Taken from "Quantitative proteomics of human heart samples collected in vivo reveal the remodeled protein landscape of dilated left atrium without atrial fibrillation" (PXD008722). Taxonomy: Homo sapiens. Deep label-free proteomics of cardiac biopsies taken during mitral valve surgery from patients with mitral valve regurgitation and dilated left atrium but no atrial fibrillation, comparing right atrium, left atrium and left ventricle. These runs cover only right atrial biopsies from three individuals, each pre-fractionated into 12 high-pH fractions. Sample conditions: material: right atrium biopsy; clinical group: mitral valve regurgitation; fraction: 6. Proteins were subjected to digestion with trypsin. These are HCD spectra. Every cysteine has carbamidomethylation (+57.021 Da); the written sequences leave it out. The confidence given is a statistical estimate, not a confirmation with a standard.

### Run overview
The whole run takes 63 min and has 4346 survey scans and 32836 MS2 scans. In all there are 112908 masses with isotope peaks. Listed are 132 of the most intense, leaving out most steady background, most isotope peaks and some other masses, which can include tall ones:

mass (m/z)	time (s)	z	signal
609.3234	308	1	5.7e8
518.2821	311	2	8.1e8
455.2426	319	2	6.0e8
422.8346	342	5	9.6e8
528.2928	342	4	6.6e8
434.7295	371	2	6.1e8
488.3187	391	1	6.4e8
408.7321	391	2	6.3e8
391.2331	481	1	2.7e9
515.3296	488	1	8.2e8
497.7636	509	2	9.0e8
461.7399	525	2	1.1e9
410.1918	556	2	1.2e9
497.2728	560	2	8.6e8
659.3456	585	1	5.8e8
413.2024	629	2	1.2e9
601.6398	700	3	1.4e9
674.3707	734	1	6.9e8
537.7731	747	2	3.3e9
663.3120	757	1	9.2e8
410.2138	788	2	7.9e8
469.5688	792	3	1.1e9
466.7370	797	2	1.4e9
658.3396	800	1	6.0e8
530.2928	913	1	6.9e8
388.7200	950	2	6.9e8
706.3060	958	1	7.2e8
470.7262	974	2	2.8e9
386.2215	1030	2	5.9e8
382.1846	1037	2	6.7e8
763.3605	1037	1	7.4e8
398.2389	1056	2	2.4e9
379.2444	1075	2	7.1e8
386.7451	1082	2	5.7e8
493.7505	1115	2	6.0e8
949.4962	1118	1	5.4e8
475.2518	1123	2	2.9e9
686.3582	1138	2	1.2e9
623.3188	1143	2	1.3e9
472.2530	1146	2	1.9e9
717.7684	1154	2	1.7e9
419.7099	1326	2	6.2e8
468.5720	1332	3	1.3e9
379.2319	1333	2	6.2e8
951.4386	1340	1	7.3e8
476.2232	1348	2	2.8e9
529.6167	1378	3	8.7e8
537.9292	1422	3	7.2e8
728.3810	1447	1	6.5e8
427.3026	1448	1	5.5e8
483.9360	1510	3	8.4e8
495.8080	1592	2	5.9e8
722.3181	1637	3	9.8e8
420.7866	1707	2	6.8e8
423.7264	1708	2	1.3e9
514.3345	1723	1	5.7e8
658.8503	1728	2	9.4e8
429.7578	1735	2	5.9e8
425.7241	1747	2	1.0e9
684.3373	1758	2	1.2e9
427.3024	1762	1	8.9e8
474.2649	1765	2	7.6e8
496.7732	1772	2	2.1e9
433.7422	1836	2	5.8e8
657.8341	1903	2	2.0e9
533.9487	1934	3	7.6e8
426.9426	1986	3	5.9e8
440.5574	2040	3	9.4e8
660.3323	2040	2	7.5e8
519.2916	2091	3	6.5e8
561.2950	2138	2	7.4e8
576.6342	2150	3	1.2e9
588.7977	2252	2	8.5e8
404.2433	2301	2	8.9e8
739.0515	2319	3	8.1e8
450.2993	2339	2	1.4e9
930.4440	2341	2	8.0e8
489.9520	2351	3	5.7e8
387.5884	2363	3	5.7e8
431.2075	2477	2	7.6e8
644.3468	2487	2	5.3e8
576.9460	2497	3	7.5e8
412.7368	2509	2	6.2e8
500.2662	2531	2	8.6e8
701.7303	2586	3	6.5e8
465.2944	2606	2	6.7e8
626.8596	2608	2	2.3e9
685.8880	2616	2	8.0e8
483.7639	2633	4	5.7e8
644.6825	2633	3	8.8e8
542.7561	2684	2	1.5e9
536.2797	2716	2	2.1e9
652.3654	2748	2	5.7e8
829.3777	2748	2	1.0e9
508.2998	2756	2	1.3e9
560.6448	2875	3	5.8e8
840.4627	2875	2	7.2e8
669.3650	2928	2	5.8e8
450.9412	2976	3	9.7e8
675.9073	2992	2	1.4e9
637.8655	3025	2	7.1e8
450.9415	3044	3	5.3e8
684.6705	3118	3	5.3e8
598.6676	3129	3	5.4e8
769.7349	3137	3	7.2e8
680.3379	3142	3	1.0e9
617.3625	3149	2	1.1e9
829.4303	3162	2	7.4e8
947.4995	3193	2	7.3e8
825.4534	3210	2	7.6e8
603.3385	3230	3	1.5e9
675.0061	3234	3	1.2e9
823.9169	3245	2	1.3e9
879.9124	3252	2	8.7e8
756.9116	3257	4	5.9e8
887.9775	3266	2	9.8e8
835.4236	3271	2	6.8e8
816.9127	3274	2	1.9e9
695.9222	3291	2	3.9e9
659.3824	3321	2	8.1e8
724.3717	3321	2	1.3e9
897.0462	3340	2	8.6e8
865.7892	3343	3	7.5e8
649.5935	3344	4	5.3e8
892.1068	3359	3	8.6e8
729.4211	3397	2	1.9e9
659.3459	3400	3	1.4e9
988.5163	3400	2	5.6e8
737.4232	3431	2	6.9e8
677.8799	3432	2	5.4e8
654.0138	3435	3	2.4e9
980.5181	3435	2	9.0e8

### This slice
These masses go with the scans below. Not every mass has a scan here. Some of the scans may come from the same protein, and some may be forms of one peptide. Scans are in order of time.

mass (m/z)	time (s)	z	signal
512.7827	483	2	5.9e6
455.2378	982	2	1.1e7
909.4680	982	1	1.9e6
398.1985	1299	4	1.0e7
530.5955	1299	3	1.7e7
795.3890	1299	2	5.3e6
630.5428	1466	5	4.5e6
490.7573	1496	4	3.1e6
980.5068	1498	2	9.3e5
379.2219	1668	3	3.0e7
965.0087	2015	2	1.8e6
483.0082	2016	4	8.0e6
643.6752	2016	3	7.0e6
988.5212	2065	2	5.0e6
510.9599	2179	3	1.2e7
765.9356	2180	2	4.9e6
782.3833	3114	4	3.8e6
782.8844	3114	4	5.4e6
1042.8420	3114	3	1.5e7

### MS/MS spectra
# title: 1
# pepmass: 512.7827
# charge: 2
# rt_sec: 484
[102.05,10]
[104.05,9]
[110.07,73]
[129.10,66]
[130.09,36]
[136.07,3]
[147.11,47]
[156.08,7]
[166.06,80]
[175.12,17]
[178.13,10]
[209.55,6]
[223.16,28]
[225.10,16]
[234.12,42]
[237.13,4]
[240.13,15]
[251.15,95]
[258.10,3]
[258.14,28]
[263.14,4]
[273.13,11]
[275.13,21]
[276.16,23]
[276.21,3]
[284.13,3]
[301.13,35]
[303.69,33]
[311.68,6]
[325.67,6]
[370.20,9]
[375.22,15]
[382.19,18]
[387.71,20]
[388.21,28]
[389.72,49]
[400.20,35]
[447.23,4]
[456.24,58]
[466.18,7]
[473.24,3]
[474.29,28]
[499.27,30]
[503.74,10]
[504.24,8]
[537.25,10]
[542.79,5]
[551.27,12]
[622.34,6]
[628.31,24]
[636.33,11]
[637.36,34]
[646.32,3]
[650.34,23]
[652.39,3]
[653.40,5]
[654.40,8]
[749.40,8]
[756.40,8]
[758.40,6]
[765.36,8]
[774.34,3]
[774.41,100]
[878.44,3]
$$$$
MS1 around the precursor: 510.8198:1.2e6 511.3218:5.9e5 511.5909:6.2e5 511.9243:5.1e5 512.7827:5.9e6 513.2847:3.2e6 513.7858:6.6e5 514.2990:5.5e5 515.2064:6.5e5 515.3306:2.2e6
Putative peptide: IHHYVVEK
ID confidence: firm
Peak identities: 147.11 [y1]; 276.16 [y2]; 375.22 [y3]; 474.29 [y4]; 637.36 [y5]; 774.41 [y6]; 387.71 [y6²⁺]; 456.24 [y7²⁺]; 251.15 [b2]; 388.21 [b3]; 551.27 [b4]; 650.34 [b5]; 325.67 [b5²⁺]; 749.40 [b6]; 878.44 [b7]; 129.10 [y1-H2O]; 130.09 [y1-NH3]; 258.14 [y2-H2O]; 756.40 [y6-H2O]; 447.23 [y7-H2O²⁺]; 370.20 [b3-H2O]; 223.16 [a2]; 263.14 [YV internal]; 273.13 [HY-CO internal]; 275.13 [HH internal]; 301.13 [HY internal]; 400.20 [HYV internal]; 499.27 [HYVV internal]; 537.25 [HHYV internal]; 102.05 [immonium E]; 110.07 [immonium H]; 136.07 [immonium Y]

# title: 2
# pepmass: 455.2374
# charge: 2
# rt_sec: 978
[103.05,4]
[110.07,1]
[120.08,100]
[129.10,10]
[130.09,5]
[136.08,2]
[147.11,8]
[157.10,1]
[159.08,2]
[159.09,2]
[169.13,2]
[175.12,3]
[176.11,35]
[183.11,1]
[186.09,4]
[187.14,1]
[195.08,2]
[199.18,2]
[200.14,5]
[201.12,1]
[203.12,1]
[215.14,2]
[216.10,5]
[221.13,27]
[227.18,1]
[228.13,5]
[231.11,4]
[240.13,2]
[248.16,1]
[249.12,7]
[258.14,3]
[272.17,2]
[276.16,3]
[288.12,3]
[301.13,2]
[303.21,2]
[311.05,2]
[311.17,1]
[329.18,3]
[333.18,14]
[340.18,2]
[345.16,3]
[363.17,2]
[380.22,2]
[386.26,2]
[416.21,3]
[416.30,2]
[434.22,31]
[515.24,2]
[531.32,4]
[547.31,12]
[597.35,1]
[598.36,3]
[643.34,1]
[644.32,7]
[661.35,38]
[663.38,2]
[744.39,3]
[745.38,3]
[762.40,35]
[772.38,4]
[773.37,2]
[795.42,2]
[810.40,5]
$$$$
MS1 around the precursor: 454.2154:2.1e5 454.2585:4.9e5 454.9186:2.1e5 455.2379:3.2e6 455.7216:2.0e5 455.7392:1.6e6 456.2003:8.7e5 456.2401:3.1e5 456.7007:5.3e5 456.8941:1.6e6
Putative peptide: FTNITGEK
ID confidence: firm
Peak identities: 147.11 [y1]; 276.16 [y2]; 333.18 [y3]; 434.22 [y4]; 547.31 [y5]; 661.35 [y6]; 762.40 [y7]; 249.12 [b2]; 363.17 [b3]; 129.10 [y1-H2O]; 130.09 [y1-NH3]; 258.14 [y2-H2O]; 416.21 [y4-H2O]; 643.34 [y6-H2O]; 644.32 [y6-NH3]; 744.39 [y7-H2O]; 745.38 [y7-NH3]; 231.11 [b2-H2O]; 345.16 [b3-H2O]; 221.13 [a2]; 159.08 [TG internal]; 187.14 [IT-CO internal]; 200.14 [NI-CO internal]; 215.14 [IT internal]; 216.10 [TN internal]; 228.13 [NI internal]; 288.12 [TGE internal]; 311.17 [TNI-H2O internal]; 329.18 [TNI internal]; 120.08 [immonium F]

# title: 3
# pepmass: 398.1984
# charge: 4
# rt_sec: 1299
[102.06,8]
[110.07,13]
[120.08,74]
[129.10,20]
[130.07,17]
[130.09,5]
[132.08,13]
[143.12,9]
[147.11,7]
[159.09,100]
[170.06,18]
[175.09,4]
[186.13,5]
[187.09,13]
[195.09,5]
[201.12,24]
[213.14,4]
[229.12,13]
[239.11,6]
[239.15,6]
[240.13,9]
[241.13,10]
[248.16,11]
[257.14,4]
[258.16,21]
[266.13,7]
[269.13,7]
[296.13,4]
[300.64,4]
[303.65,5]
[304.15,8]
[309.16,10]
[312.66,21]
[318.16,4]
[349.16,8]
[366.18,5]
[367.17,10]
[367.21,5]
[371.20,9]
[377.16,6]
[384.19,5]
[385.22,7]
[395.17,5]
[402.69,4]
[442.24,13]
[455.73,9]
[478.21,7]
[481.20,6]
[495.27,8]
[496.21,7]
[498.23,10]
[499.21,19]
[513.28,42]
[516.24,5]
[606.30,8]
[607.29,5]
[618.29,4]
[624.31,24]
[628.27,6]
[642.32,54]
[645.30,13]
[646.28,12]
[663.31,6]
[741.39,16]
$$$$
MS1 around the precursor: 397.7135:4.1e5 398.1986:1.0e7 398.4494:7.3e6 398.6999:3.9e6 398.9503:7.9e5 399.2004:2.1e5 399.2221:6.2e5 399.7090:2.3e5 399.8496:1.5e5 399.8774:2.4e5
Putative peptide: QKGSDFWVEAGHTK
ID confidence: firm
Peak identities: 147.11 [y1]; 248.16 [y2]; 385.22 [y3]; 442.24 [y4]; 513.28 [y5]; 257.14 [y5²⁺]; 642.32 [y6]; 741.39 [y7]; 371.20 [y7²⁺]; 516.24 [b5]; 663.31 [b6]; 129.10 [y1-H2O]; 130.09 [y1-NH3]; 367.21 [y3-H2O]; 495.27 [y5-H2O]; 624.31 [y6-H2O]; 312.66 [y6-H2O²⁺]; 455.73 [y8-NH3²⁺]; 239.15 [b2-H2O]; 240.13 [b2-NH3]; 120.08 [b2-H2O²⁺]; 384.19 [b4-NH3]; 498.23 [b5-H2O]; 499.21 [b5-NH3]; 645.30 [b6-H2O]; 646.28 [b6-NH3]; 195.09 [GH internal]; 201.12 [VE-CO internal]; 229.12 [VE internal]; 239.11 [HT internal]; 266.13 [AGH internal]; 296.13 [GHT internal]; 367.17 [AGHT internal]; 395.17 [EAGH internal]; 102.06 [immonium E]; 110.07 [immonium H]; 159.09 [immonium W]

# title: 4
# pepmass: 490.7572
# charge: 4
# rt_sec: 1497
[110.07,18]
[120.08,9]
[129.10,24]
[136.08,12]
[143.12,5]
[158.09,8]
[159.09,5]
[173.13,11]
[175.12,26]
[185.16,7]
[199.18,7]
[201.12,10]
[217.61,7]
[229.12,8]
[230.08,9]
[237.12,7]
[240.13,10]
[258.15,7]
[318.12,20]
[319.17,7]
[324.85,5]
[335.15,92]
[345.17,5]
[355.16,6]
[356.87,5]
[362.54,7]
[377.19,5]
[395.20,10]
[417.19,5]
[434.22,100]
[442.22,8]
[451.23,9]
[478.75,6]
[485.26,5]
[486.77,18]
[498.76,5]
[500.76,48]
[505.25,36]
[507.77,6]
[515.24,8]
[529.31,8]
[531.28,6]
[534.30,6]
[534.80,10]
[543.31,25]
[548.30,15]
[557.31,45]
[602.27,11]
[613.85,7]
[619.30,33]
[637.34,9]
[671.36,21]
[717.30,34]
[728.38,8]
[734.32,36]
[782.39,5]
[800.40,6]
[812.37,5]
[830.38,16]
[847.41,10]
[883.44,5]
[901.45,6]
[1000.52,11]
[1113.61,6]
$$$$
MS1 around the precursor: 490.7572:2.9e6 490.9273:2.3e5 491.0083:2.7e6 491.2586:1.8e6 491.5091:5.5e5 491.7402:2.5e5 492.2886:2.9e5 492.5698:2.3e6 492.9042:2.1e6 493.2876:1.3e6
Putative peptide: KEHGGKYTVILDNAVCR
ID confidence: firm
Peak identities: 175.12 [y1]; 335.15 [y2]; 434.22 [y3]; 217.61 [y3²⁺]; 505.25 [y4]; 619.30 [y5]; 734.32 [y6]; 847.41 [y7]; 258.15 [b2]; 395.20 [b3]; 637.34 [b6]; 319.17 [b6²⁺]; 800.40 [b7]; 901.45 [b8]; 451.23 [b8²⁺]; 1000.52 [b9]; 500.76 [b9²⁺]; 1113.61 [b10]; 557.31 [b10²⁺]; 613.85 [b11²⁺]; 671.36 [b12²⁺]; 728.38 [b13²⁺]; 158.09 [y1-NH3]; 318.12 [y2-NH3]; 417.19 [y3-NH3]; 602.27 [y5-NH3]; 717.30 [y6-NH3]; 830.38 [y7-NH3]; 240.13 [b2-H2O]; 377.19 [b3-H2O]; 782.39 [b7-H2O]; 883.44 [b8-H2O]; 442.22 [b8-H2O²⁺]; 548.30 [b10-H2O²⁺]; 173.13 [TV-CO internal]; 201.12 [TV internal]; 229.12 [LD internal]; 230.08 [DN internal]; 110.07 [immonium H]; 136.08 [immonium Y]

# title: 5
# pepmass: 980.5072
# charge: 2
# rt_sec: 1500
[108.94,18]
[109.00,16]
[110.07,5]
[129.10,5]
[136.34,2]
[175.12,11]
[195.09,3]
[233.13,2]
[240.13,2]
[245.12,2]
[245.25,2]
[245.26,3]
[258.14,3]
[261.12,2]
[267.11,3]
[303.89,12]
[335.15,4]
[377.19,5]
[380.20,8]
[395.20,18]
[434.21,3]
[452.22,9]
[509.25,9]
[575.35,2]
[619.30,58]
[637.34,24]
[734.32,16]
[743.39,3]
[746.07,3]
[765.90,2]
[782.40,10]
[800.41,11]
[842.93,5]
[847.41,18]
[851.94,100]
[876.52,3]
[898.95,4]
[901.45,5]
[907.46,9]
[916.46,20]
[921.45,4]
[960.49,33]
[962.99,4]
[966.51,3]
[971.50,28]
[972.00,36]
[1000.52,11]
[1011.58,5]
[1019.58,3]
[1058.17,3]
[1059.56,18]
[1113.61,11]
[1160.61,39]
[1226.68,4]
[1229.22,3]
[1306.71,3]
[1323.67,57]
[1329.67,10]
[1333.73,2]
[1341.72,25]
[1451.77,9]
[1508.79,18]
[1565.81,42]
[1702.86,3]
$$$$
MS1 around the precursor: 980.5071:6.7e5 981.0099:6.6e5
Same neutral mass as scan 4, at another charge and at about the same time. Shared peaks include that scan's b9, b10, y1, y2, y3, y5, y6 and y7.
Putative peptide: KEHGGKYTVILDNAVCR
ID confidence: firm
Peak identities: 175.12 [y1]; 335.15 [y2]; 434.21 [y3]; 619.30 [y5]; 734.32 [y6]; 847.41 [y7]; 960.49 [y8]; 1059.56 [y9]; 1160.61 [y10]; 1323.67 [y11]; 1451.77 [y12]; 1508.79 [y13]; 1565.81 [y14]; 1702.86 [y15]; 851.94 [y15²⁺]; 916.46 [y16²⁺]; 258.14 [b2]; 395.20 [b3]; 452.22 [b4]; 509.25 [b5]; 637.34 [b6]; 800.41 [b7]; 901.45 [b8]; 1000.52 [b9]; 1113.61 [b10]; 1226.68 [b11]; 1341.72 [b12]; 842.93 [y15-H2O²⁺]; 907.46 [y16-H2O²⁺]; 240.13 [b2-H2O]; 377.19 [b3-H2O]; 782.40 [b7-H2O]; 971.50 [p-H2O²⁺]; 972.00 [p-NH3²⁺]; 195.09 [HG internal]; 267.11 [EH internal]; 380.20 [HGGK internal]; 110.07 [immonium H]

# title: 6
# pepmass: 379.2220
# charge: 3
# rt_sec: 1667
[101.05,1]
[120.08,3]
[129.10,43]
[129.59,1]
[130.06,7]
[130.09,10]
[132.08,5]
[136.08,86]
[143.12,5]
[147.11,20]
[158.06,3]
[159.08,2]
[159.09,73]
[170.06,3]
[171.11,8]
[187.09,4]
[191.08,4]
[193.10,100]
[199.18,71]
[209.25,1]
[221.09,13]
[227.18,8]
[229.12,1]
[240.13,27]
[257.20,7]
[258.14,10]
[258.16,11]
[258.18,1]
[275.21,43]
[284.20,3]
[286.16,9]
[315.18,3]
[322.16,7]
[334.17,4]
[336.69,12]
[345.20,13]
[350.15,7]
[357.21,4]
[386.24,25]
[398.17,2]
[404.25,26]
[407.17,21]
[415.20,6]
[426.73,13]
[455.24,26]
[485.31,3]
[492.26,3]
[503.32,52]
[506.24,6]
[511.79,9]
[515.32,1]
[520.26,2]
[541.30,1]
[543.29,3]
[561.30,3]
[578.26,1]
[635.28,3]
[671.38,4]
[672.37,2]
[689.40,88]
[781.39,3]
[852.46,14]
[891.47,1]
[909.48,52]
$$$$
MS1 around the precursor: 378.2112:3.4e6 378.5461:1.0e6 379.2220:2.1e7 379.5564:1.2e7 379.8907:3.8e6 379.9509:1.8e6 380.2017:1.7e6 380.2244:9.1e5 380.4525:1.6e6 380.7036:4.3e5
Putative peptide: IIGYWVEKK
ID confidence: firm
Peak identities: 147.11 [y1]; 275.21 [y2]; 404.25 [y3]; 503.32 [y4]; 689.40 [y5]; 345.20 [y5²⁺]; 852.46 [y6]; 426.73 [y6²⁺]; 909.48 [y7]; 455.24 [y7²⁺]; 511.79 [y8²⁺]; 227.18 [b2]; 284.20 [b3]; 129.10 [y1-H2O]; 130.09 [y1-NH3]; 257.20 [y2-H2O]; 258.18 [y2-NH3]; 129.59 [y2-NH3²⁺]; 386.24 [y3-H2O]; 485.31 [y4-H2O]; 671.38 [y5-H2O]; 672.37 [y5-NH3]; 336.69 [y5-NH3²⁺]; 891.47 [y7-H2O]; 199.18 [a2]; 143.12 [IG-CO internal]; 171.11 [IG internal]; 193.10 [GY-CO internal]; 221.09 [GY internal]; 229.12 [VE internal]; 240.13 [EK-H2O internal]; 258.14 [EK internal]; 258.16 [WV-CO internal]; 286.16 [WV internal]; 322.16 [YW-CO internal]; 334.17 [IGY internal]; 350.15 [YW internal]; 357.21 [VEK internal]; 407.17 [GYW internal]; 415.20 [WVE internal]; 506.24 [GYWV internal]; 520.26 [IGYW internal]; 543.29 [WVEK internal]; 578.26 [YWVE internal]; 136.08 [immonium Y]; 159.09 [immonium W]

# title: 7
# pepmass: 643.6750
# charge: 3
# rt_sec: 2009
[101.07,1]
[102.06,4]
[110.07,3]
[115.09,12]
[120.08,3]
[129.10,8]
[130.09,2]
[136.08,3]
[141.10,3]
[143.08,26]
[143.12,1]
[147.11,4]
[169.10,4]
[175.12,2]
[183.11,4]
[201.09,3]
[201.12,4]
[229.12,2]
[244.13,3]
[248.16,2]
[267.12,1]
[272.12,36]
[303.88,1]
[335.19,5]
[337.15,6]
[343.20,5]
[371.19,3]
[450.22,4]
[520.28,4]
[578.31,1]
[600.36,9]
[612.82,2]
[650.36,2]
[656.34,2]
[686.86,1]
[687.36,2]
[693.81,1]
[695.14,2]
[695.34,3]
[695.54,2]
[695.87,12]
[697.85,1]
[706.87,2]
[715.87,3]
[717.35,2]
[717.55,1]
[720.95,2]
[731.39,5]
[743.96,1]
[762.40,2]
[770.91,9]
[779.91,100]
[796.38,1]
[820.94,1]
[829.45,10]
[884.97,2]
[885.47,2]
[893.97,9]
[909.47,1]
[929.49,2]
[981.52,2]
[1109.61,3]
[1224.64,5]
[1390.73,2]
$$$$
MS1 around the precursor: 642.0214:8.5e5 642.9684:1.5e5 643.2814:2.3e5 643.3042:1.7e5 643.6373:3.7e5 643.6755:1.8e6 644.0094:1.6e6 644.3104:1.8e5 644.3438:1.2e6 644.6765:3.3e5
Putative peptide: AAEVPAPIRDLSMKDSTK
ID confidence: firm
Peak identities: 147.11 [y1]; 248.16 [y2]; 335.19 [y3]; 450.22 [y4]; 578.31 [y5]; 796.38 [y7]; 909.47 [y8]; 1390.73 [y12]; 695.87 [y12²⁺]; 731.39 [y13²⁺]; 779.91 [y14²⁺]; 829.45 [y15²⁺]; 893.97 [y16²⁺]; 929.49 [y17²⁺]; 143.08 [b2]; 272.12 [b3]; 371.19 [b4]; 129.10 [y1-H2O]; 130.09 [y1-NH3]; 686.86 [y12-H2O²⁺]; 687.36 [y12-NH3²⁺]; 770.91 [y14-H2O²⁺]; 820.94 [y15-NH3²⁺]; 884.97 [y16-H2O²⁺]; 115.09 [a2]; 244.13 [a3]; 343.20 [a4]; 141.10 [PA-CO internal]; 169.10 [PA internal]; 183.11 [LS-H2O internal]; 201.09 [AE internal]; 201.12 [LS internal]; 229.12 [EV internal]; 650.36 [PAPIRD internal]; 102.06 [immonium E]; 885.47 [y16-H2O²⁺+i]

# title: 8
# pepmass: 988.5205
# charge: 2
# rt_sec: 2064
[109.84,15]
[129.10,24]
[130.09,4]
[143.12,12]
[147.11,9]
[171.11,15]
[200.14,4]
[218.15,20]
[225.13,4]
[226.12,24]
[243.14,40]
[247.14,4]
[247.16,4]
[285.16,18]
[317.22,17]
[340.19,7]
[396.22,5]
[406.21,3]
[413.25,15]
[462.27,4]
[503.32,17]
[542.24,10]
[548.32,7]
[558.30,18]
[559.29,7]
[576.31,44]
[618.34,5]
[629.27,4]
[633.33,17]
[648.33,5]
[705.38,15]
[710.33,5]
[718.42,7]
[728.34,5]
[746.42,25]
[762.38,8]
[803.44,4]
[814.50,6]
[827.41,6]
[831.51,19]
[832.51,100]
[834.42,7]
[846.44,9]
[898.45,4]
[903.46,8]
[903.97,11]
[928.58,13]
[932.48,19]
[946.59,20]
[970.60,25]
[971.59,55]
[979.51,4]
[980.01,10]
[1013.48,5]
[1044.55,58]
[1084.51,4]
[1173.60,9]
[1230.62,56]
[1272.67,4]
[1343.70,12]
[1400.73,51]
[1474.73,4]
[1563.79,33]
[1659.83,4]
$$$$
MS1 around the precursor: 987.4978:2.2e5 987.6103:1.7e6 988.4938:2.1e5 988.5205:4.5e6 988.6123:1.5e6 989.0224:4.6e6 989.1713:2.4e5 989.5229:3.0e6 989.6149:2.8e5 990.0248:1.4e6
Putative peptide: AVNKYGIGEPLESDSVVAK
ID confidence: firm
Peak identities: 147.11 [y1]; 218.15 [y2]; 317.22 [y3]; 503.32 [y5]; 618.34 [y6]; 705.38 [y7]; 834.42 [y8]; 1044.55 [y10]; 1173.60 [y11]; 1230.62 [y12]; 1343.70 [y13]; 1400.73 [y14]; 1563.79 [y15]; 846.44 [y16²⁺]; 903.46 [y17²⁺]; 171.11 [b2]; 285.16 [b3]; 413.25 [b4]; 576.31 [b5]; 633.33 [b6]; 746.42 [b7]; 803.44 [b8]; 932.48 [b9]; 1659.83 [b16]; 129.10 [y1-H2O]; 130.09 [y1-NH3]; 200.14 [y2-H2O]; 396.22 [b4-NH3]; 558.30 [b5-H2O]; 559.29 [b5-NH3]; 143.12 [a2]; 548.32 [a5]; 718.42 [a7]; 979.51 [p-H2O²⁺]; 980.01 [p-NH3²⁺]; 243.14 [NK internal]; 340.19 [EPL internal]; 406.21 [NKY internal]; 462.27 [KYGI internal]; 542.24 [PLESD internal]; 629.27 [PLESDS internal]; 903.97 [y17²⁺+i]

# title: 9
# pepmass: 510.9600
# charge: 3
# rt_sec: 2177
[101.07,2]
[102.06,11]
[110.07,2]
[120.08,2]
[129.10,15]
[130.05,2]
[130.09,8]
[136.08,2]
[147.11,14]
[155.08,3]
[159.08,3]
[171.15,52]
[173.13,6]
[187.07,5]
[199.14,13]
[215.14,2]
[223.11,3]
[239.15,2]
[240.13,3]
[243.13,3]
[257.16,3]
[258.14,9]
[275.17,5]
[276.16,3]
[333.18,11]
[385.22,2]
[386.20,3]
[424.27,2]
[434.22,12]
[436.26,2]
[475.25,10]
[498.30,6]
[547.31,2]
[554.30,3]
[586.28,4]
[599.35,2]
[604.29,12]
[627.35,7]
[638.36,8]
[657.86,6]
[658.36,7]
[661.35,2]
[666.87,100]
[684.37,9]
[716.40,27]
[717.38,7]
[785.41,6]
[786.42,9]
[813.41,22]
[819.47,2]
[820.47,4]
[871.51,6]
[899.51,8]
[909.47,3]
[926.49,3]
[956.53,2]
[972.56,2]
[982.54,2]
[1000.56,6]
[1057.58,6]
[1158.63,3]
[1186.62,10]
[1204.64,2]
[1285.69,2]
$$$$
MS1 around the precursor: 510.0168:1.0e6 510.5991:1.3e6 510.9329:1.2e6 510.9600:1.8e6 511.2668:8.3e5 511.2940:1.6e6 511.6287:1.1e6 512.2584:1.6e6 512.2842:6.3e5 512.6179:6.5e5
Relative to scan 2, this peptide measures about 621.40 Da heavier. The peaks in common include scan 2's y1, y2, y3, y4, y5 and y6.
Putative peptide: VVGPIRFTNITGEK
ID confidence: firm
Peak identities: 147.11 [y1]; 276.16 [y2]; 333.18 [y3]; 434.22 [y4]; 547.31 [y5]; 661.35 [y6]; 909.47 [y8]; 638.36 [y11²⁺]; 666.87 [y12²⁺]; 716.40 [y13²⁺]; 199.14 [b2]; 129.10 [y1-H2O]; 130.09 [y1-NH3]; 258.14 [y2-H2O]; 657.86 [y12-H2O²⁺]; 658.36 [y12-NH3²⁺]; 684.37 [b13-NH3²⁺]; 171.15 [a2]; 155.08 [GP internal]; 159.08 [TG internal]; 187.07 [GE internal]; 215.14 [IT internal]; 386.20 [NITG internal]; 424.27 [GPIR internal]; 102.06 [immonium E]; 120.08 [immonium F]
Likely interfering peptide: VRELEGELEAEQK (3+, m/z 510.60): 275.17 [y2]; 385.22 [b3]; 475.25 [y4]; 498.30 [b4]; 604.29 [y5]; 627.35 [b5]; 717.38 [y6]; 813.41 [b7]; 926.49 [b8]

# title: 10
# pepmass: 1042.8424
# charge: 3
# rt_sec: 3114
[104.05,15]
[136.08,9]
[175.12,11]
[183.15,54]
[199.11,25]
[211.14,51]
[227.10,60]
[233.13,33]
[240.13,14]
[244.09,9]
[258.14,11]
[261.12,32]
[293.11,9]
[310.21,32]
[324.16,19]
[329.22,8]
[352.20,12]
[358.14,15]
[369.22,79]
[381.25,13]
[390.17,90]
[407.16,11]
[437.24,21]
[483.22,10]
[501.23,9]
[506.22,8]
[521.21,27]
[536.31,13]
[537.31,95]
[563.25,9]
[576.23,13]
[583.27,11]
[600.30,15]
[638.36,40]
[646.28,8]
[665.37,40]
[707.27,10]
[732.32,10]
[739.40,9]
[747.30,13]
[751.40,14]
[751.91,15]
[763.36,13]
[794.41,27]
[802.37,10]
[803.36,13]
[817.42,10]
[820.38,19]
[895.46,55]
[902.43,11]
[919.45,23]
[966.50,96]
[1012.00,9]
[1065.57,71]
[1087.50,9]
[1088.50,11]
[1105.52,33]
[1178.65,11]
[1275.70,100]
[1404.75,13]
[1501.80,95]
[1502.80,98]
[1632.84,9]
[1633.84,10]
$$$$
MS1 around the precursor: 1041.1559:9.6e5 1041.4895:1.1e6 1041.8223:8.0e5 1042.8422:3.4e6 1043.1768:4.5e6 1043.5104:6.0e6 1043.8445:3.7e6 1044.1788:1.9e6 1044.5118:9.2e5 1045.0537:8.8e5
Putative peptide: VSAVNEYGVGEPYEMPEPIVATEQPAPPR
ID confidence: firm
Peak identities: 175.12 [y1]; 369.22 [y3]; 537.31 [y5]; 665.37 [y6]; 794.41 [y7]; 895.46 [y8]; 966.50 [y9]; 1065.57 [y10]; 1178.65 [y11]; 1275.70 [y12]; 638.36 [y12²⁺]; 1404.75 [y13]; 1501.80 [y14]; 751.40 [y14²⁺]; 1632.84 [y15]; 258.14 [b3]; 600.30 [b6]; 763.36 [b7]; 820.38 [b8]; 919.45 [b9]; 1105.52 [b11]; 352.20 [y3-NH3]; 240.13 [b3-H2O]; 583.27 [b6-NH3]; 802.37 [b8-H2O]; 803.36 [b8-NH3]; 902.43 [b9-NH3]; 1087.50 [b11-H2O]; 1088.50 [b11-NH3]; 183.15 [PI-CO internal]; 199.11 [EP-CO internal]; 211.14 [PI internal]; 227.10 [EP internal]; 233.13 [PY-CO internal]; 244.09 [NE internal]; 261.12 [PY internal]; 293.11 [EY internal]; 310.21 [PIV internal]; 324.16 [PEP internal]; 358.14 [EMP internal]; 381.25 [PIVA internal]; 390.17 [EPY internal]; 407.16 [NEY internal]; 437.24 [PEPI internal]; 506.22 [VNEY internal]; 521.21 [PYEM internal]; 536.31 [PEPIV internal]; 747.30 [PYEMPE internal]; 104.05 [immonium M]; 136.08 [immonium Y]; 751.91 [y14²⁺+i]; 1502.80 [y14+i]; 1633.84 [y15+i]

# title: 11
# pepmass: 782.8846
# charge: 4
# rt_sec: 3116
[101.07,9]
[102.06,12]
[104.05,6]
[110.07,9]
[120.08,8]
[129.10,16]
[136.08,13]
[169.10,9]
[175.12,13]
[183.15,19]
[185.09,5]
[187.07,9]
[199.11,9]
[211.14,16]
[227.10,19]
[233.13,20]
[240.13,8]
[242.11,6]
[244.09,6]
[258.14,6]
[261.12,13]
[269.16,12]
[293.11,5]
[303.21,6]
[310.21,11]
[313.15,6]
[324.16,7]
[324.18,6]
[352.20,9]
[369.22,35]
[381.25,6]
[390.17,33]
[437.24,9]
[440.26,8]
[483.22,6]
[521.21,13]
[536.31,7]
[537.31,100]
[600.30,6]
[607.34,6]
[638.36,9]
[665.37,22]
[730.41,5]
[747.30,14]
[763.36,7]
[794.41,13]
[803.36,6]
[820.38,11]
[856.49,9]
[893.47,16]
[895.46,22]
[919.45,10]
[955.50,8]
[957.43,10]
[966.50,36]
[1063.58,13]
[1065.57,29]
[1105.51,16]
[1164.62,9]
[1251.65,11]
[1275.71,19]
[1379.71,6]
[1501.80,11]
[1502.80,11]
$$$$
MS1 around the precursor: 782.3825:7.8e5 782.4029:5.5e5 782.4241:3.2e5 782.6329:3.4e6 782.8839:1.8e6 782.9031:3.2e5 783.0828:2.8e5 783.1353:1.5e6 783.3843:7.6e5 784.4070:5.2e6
Putative peptide: VSAVNEYGVGEPYEMPEPIVATEQPAPPR via the M+2 peak
ID confidence: firm
Peak identities: 175.12 [y1]; 369.22 [y3]; 440.26 [y4]; 537.31 [y5]; 269.16 [y5²⁺]; 665.37 [y6]; 794.41 [y7]; 895.46 [y8]; 966.50 [y9]; 1065.57 [y10]; 1275.71 [y12]; 638.36 [y12²⁺]; 1501.80 [y14]; 258.14 [b3]; 600.30 [b6]; 763.36 [b7]; 820.38 [b8]; 919.45 [b9]; 1105.51 [b11]; 352.20 [y3-NH3]; 169.10 [b2-H2O]; 240.13 [b3-H2O]; 803.36 [b8-NH3]; 183.15 [PI-CO internal]; 187.07 [GE internal]; 199.11 [EP-CO internal]; 211.14 [PI internal]; 227.10 [EP internal]; 233.13 [PY-CO internal]; 244.09 [NE internal]; 261.12 [PY internal]; 293.11 [EY internal]; 310.21 [PIV internal]; 324.16 [PEP internal]; 381.25 [PIVA internal]; 390.17 [EPY internal]; 437.24 [PEPI internal]; 521.21 [PYEM internal]; 536.31 [PEPIV internal]; 607.34 [PEPIVA internal]; 747.30 [PYEMPE internal]; 101.07 [immonium Q]; 102.06 [immonium E]; 104.05 [immonium M]; 136.08 [immonium Y]; 1502.80 [y14+i]

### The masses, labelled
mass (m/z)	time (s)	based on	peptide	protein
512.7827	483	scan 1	IHHYVVEK	TTN
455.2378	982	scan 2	FTNITGEK	TTN
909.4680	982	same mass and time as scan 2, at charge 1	FTNITGEK	TTN
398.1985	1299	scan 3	QKGSDFWVEAGHTK	TTN
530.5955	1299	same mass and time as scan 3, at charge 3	QKGSDFWVEAGHTK	TTN
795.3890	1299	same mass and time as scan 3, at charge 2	QKGSDFWVEAGHTK	TTN
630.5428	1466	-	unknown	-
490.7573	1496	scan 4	KEHGGKYTVILDNAVCR	TTN
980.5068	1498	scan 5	KEHGGKYTVILDNAVCR	TTN
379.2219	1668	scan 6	IIGYWVEKK	TTN
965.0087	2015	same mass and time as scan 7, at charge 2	AAEVPAPIRDLSMKDSTK	TTN
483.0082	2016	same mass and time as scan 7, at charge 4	AAEVPAPIRDLSMKDSTK	TTN
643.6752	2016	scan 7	AAEVPAPIRDLSMKDSTK	TTN
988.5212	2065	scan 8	AVNKYGIGEPLESDSVVAK	TTN
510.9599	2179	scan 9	VVGPIRFTNITGEK	TTN
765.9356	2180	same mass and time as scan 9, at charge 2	VVGPIRFTNITGEK	TTN
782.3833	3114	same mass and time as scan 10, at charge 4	VSAVNEYGVGEPYEMPEPIVATEQPAPPR	TTN
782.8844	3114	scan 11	VSAVNEYGVGEPYEMPEPIVATEQPAPPR via the M+2 peak	TTN
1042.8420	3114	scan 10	VSAVNEYGVGEPYEMPEPIVATEQPAPPR	TTN

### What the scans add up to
- Scans 1, 2, 3, 4, 5, 6, 7, 8, 9, 10 and 11: 9 peptides of Titin (TTN, Q8WZ42). These scans cover residues 27969-27987, 28386-28403, 28555-28571, 28982-28995, 29407-29414, 29449-29477, 29513-29526 and 29799-29807 of its 34350 residues.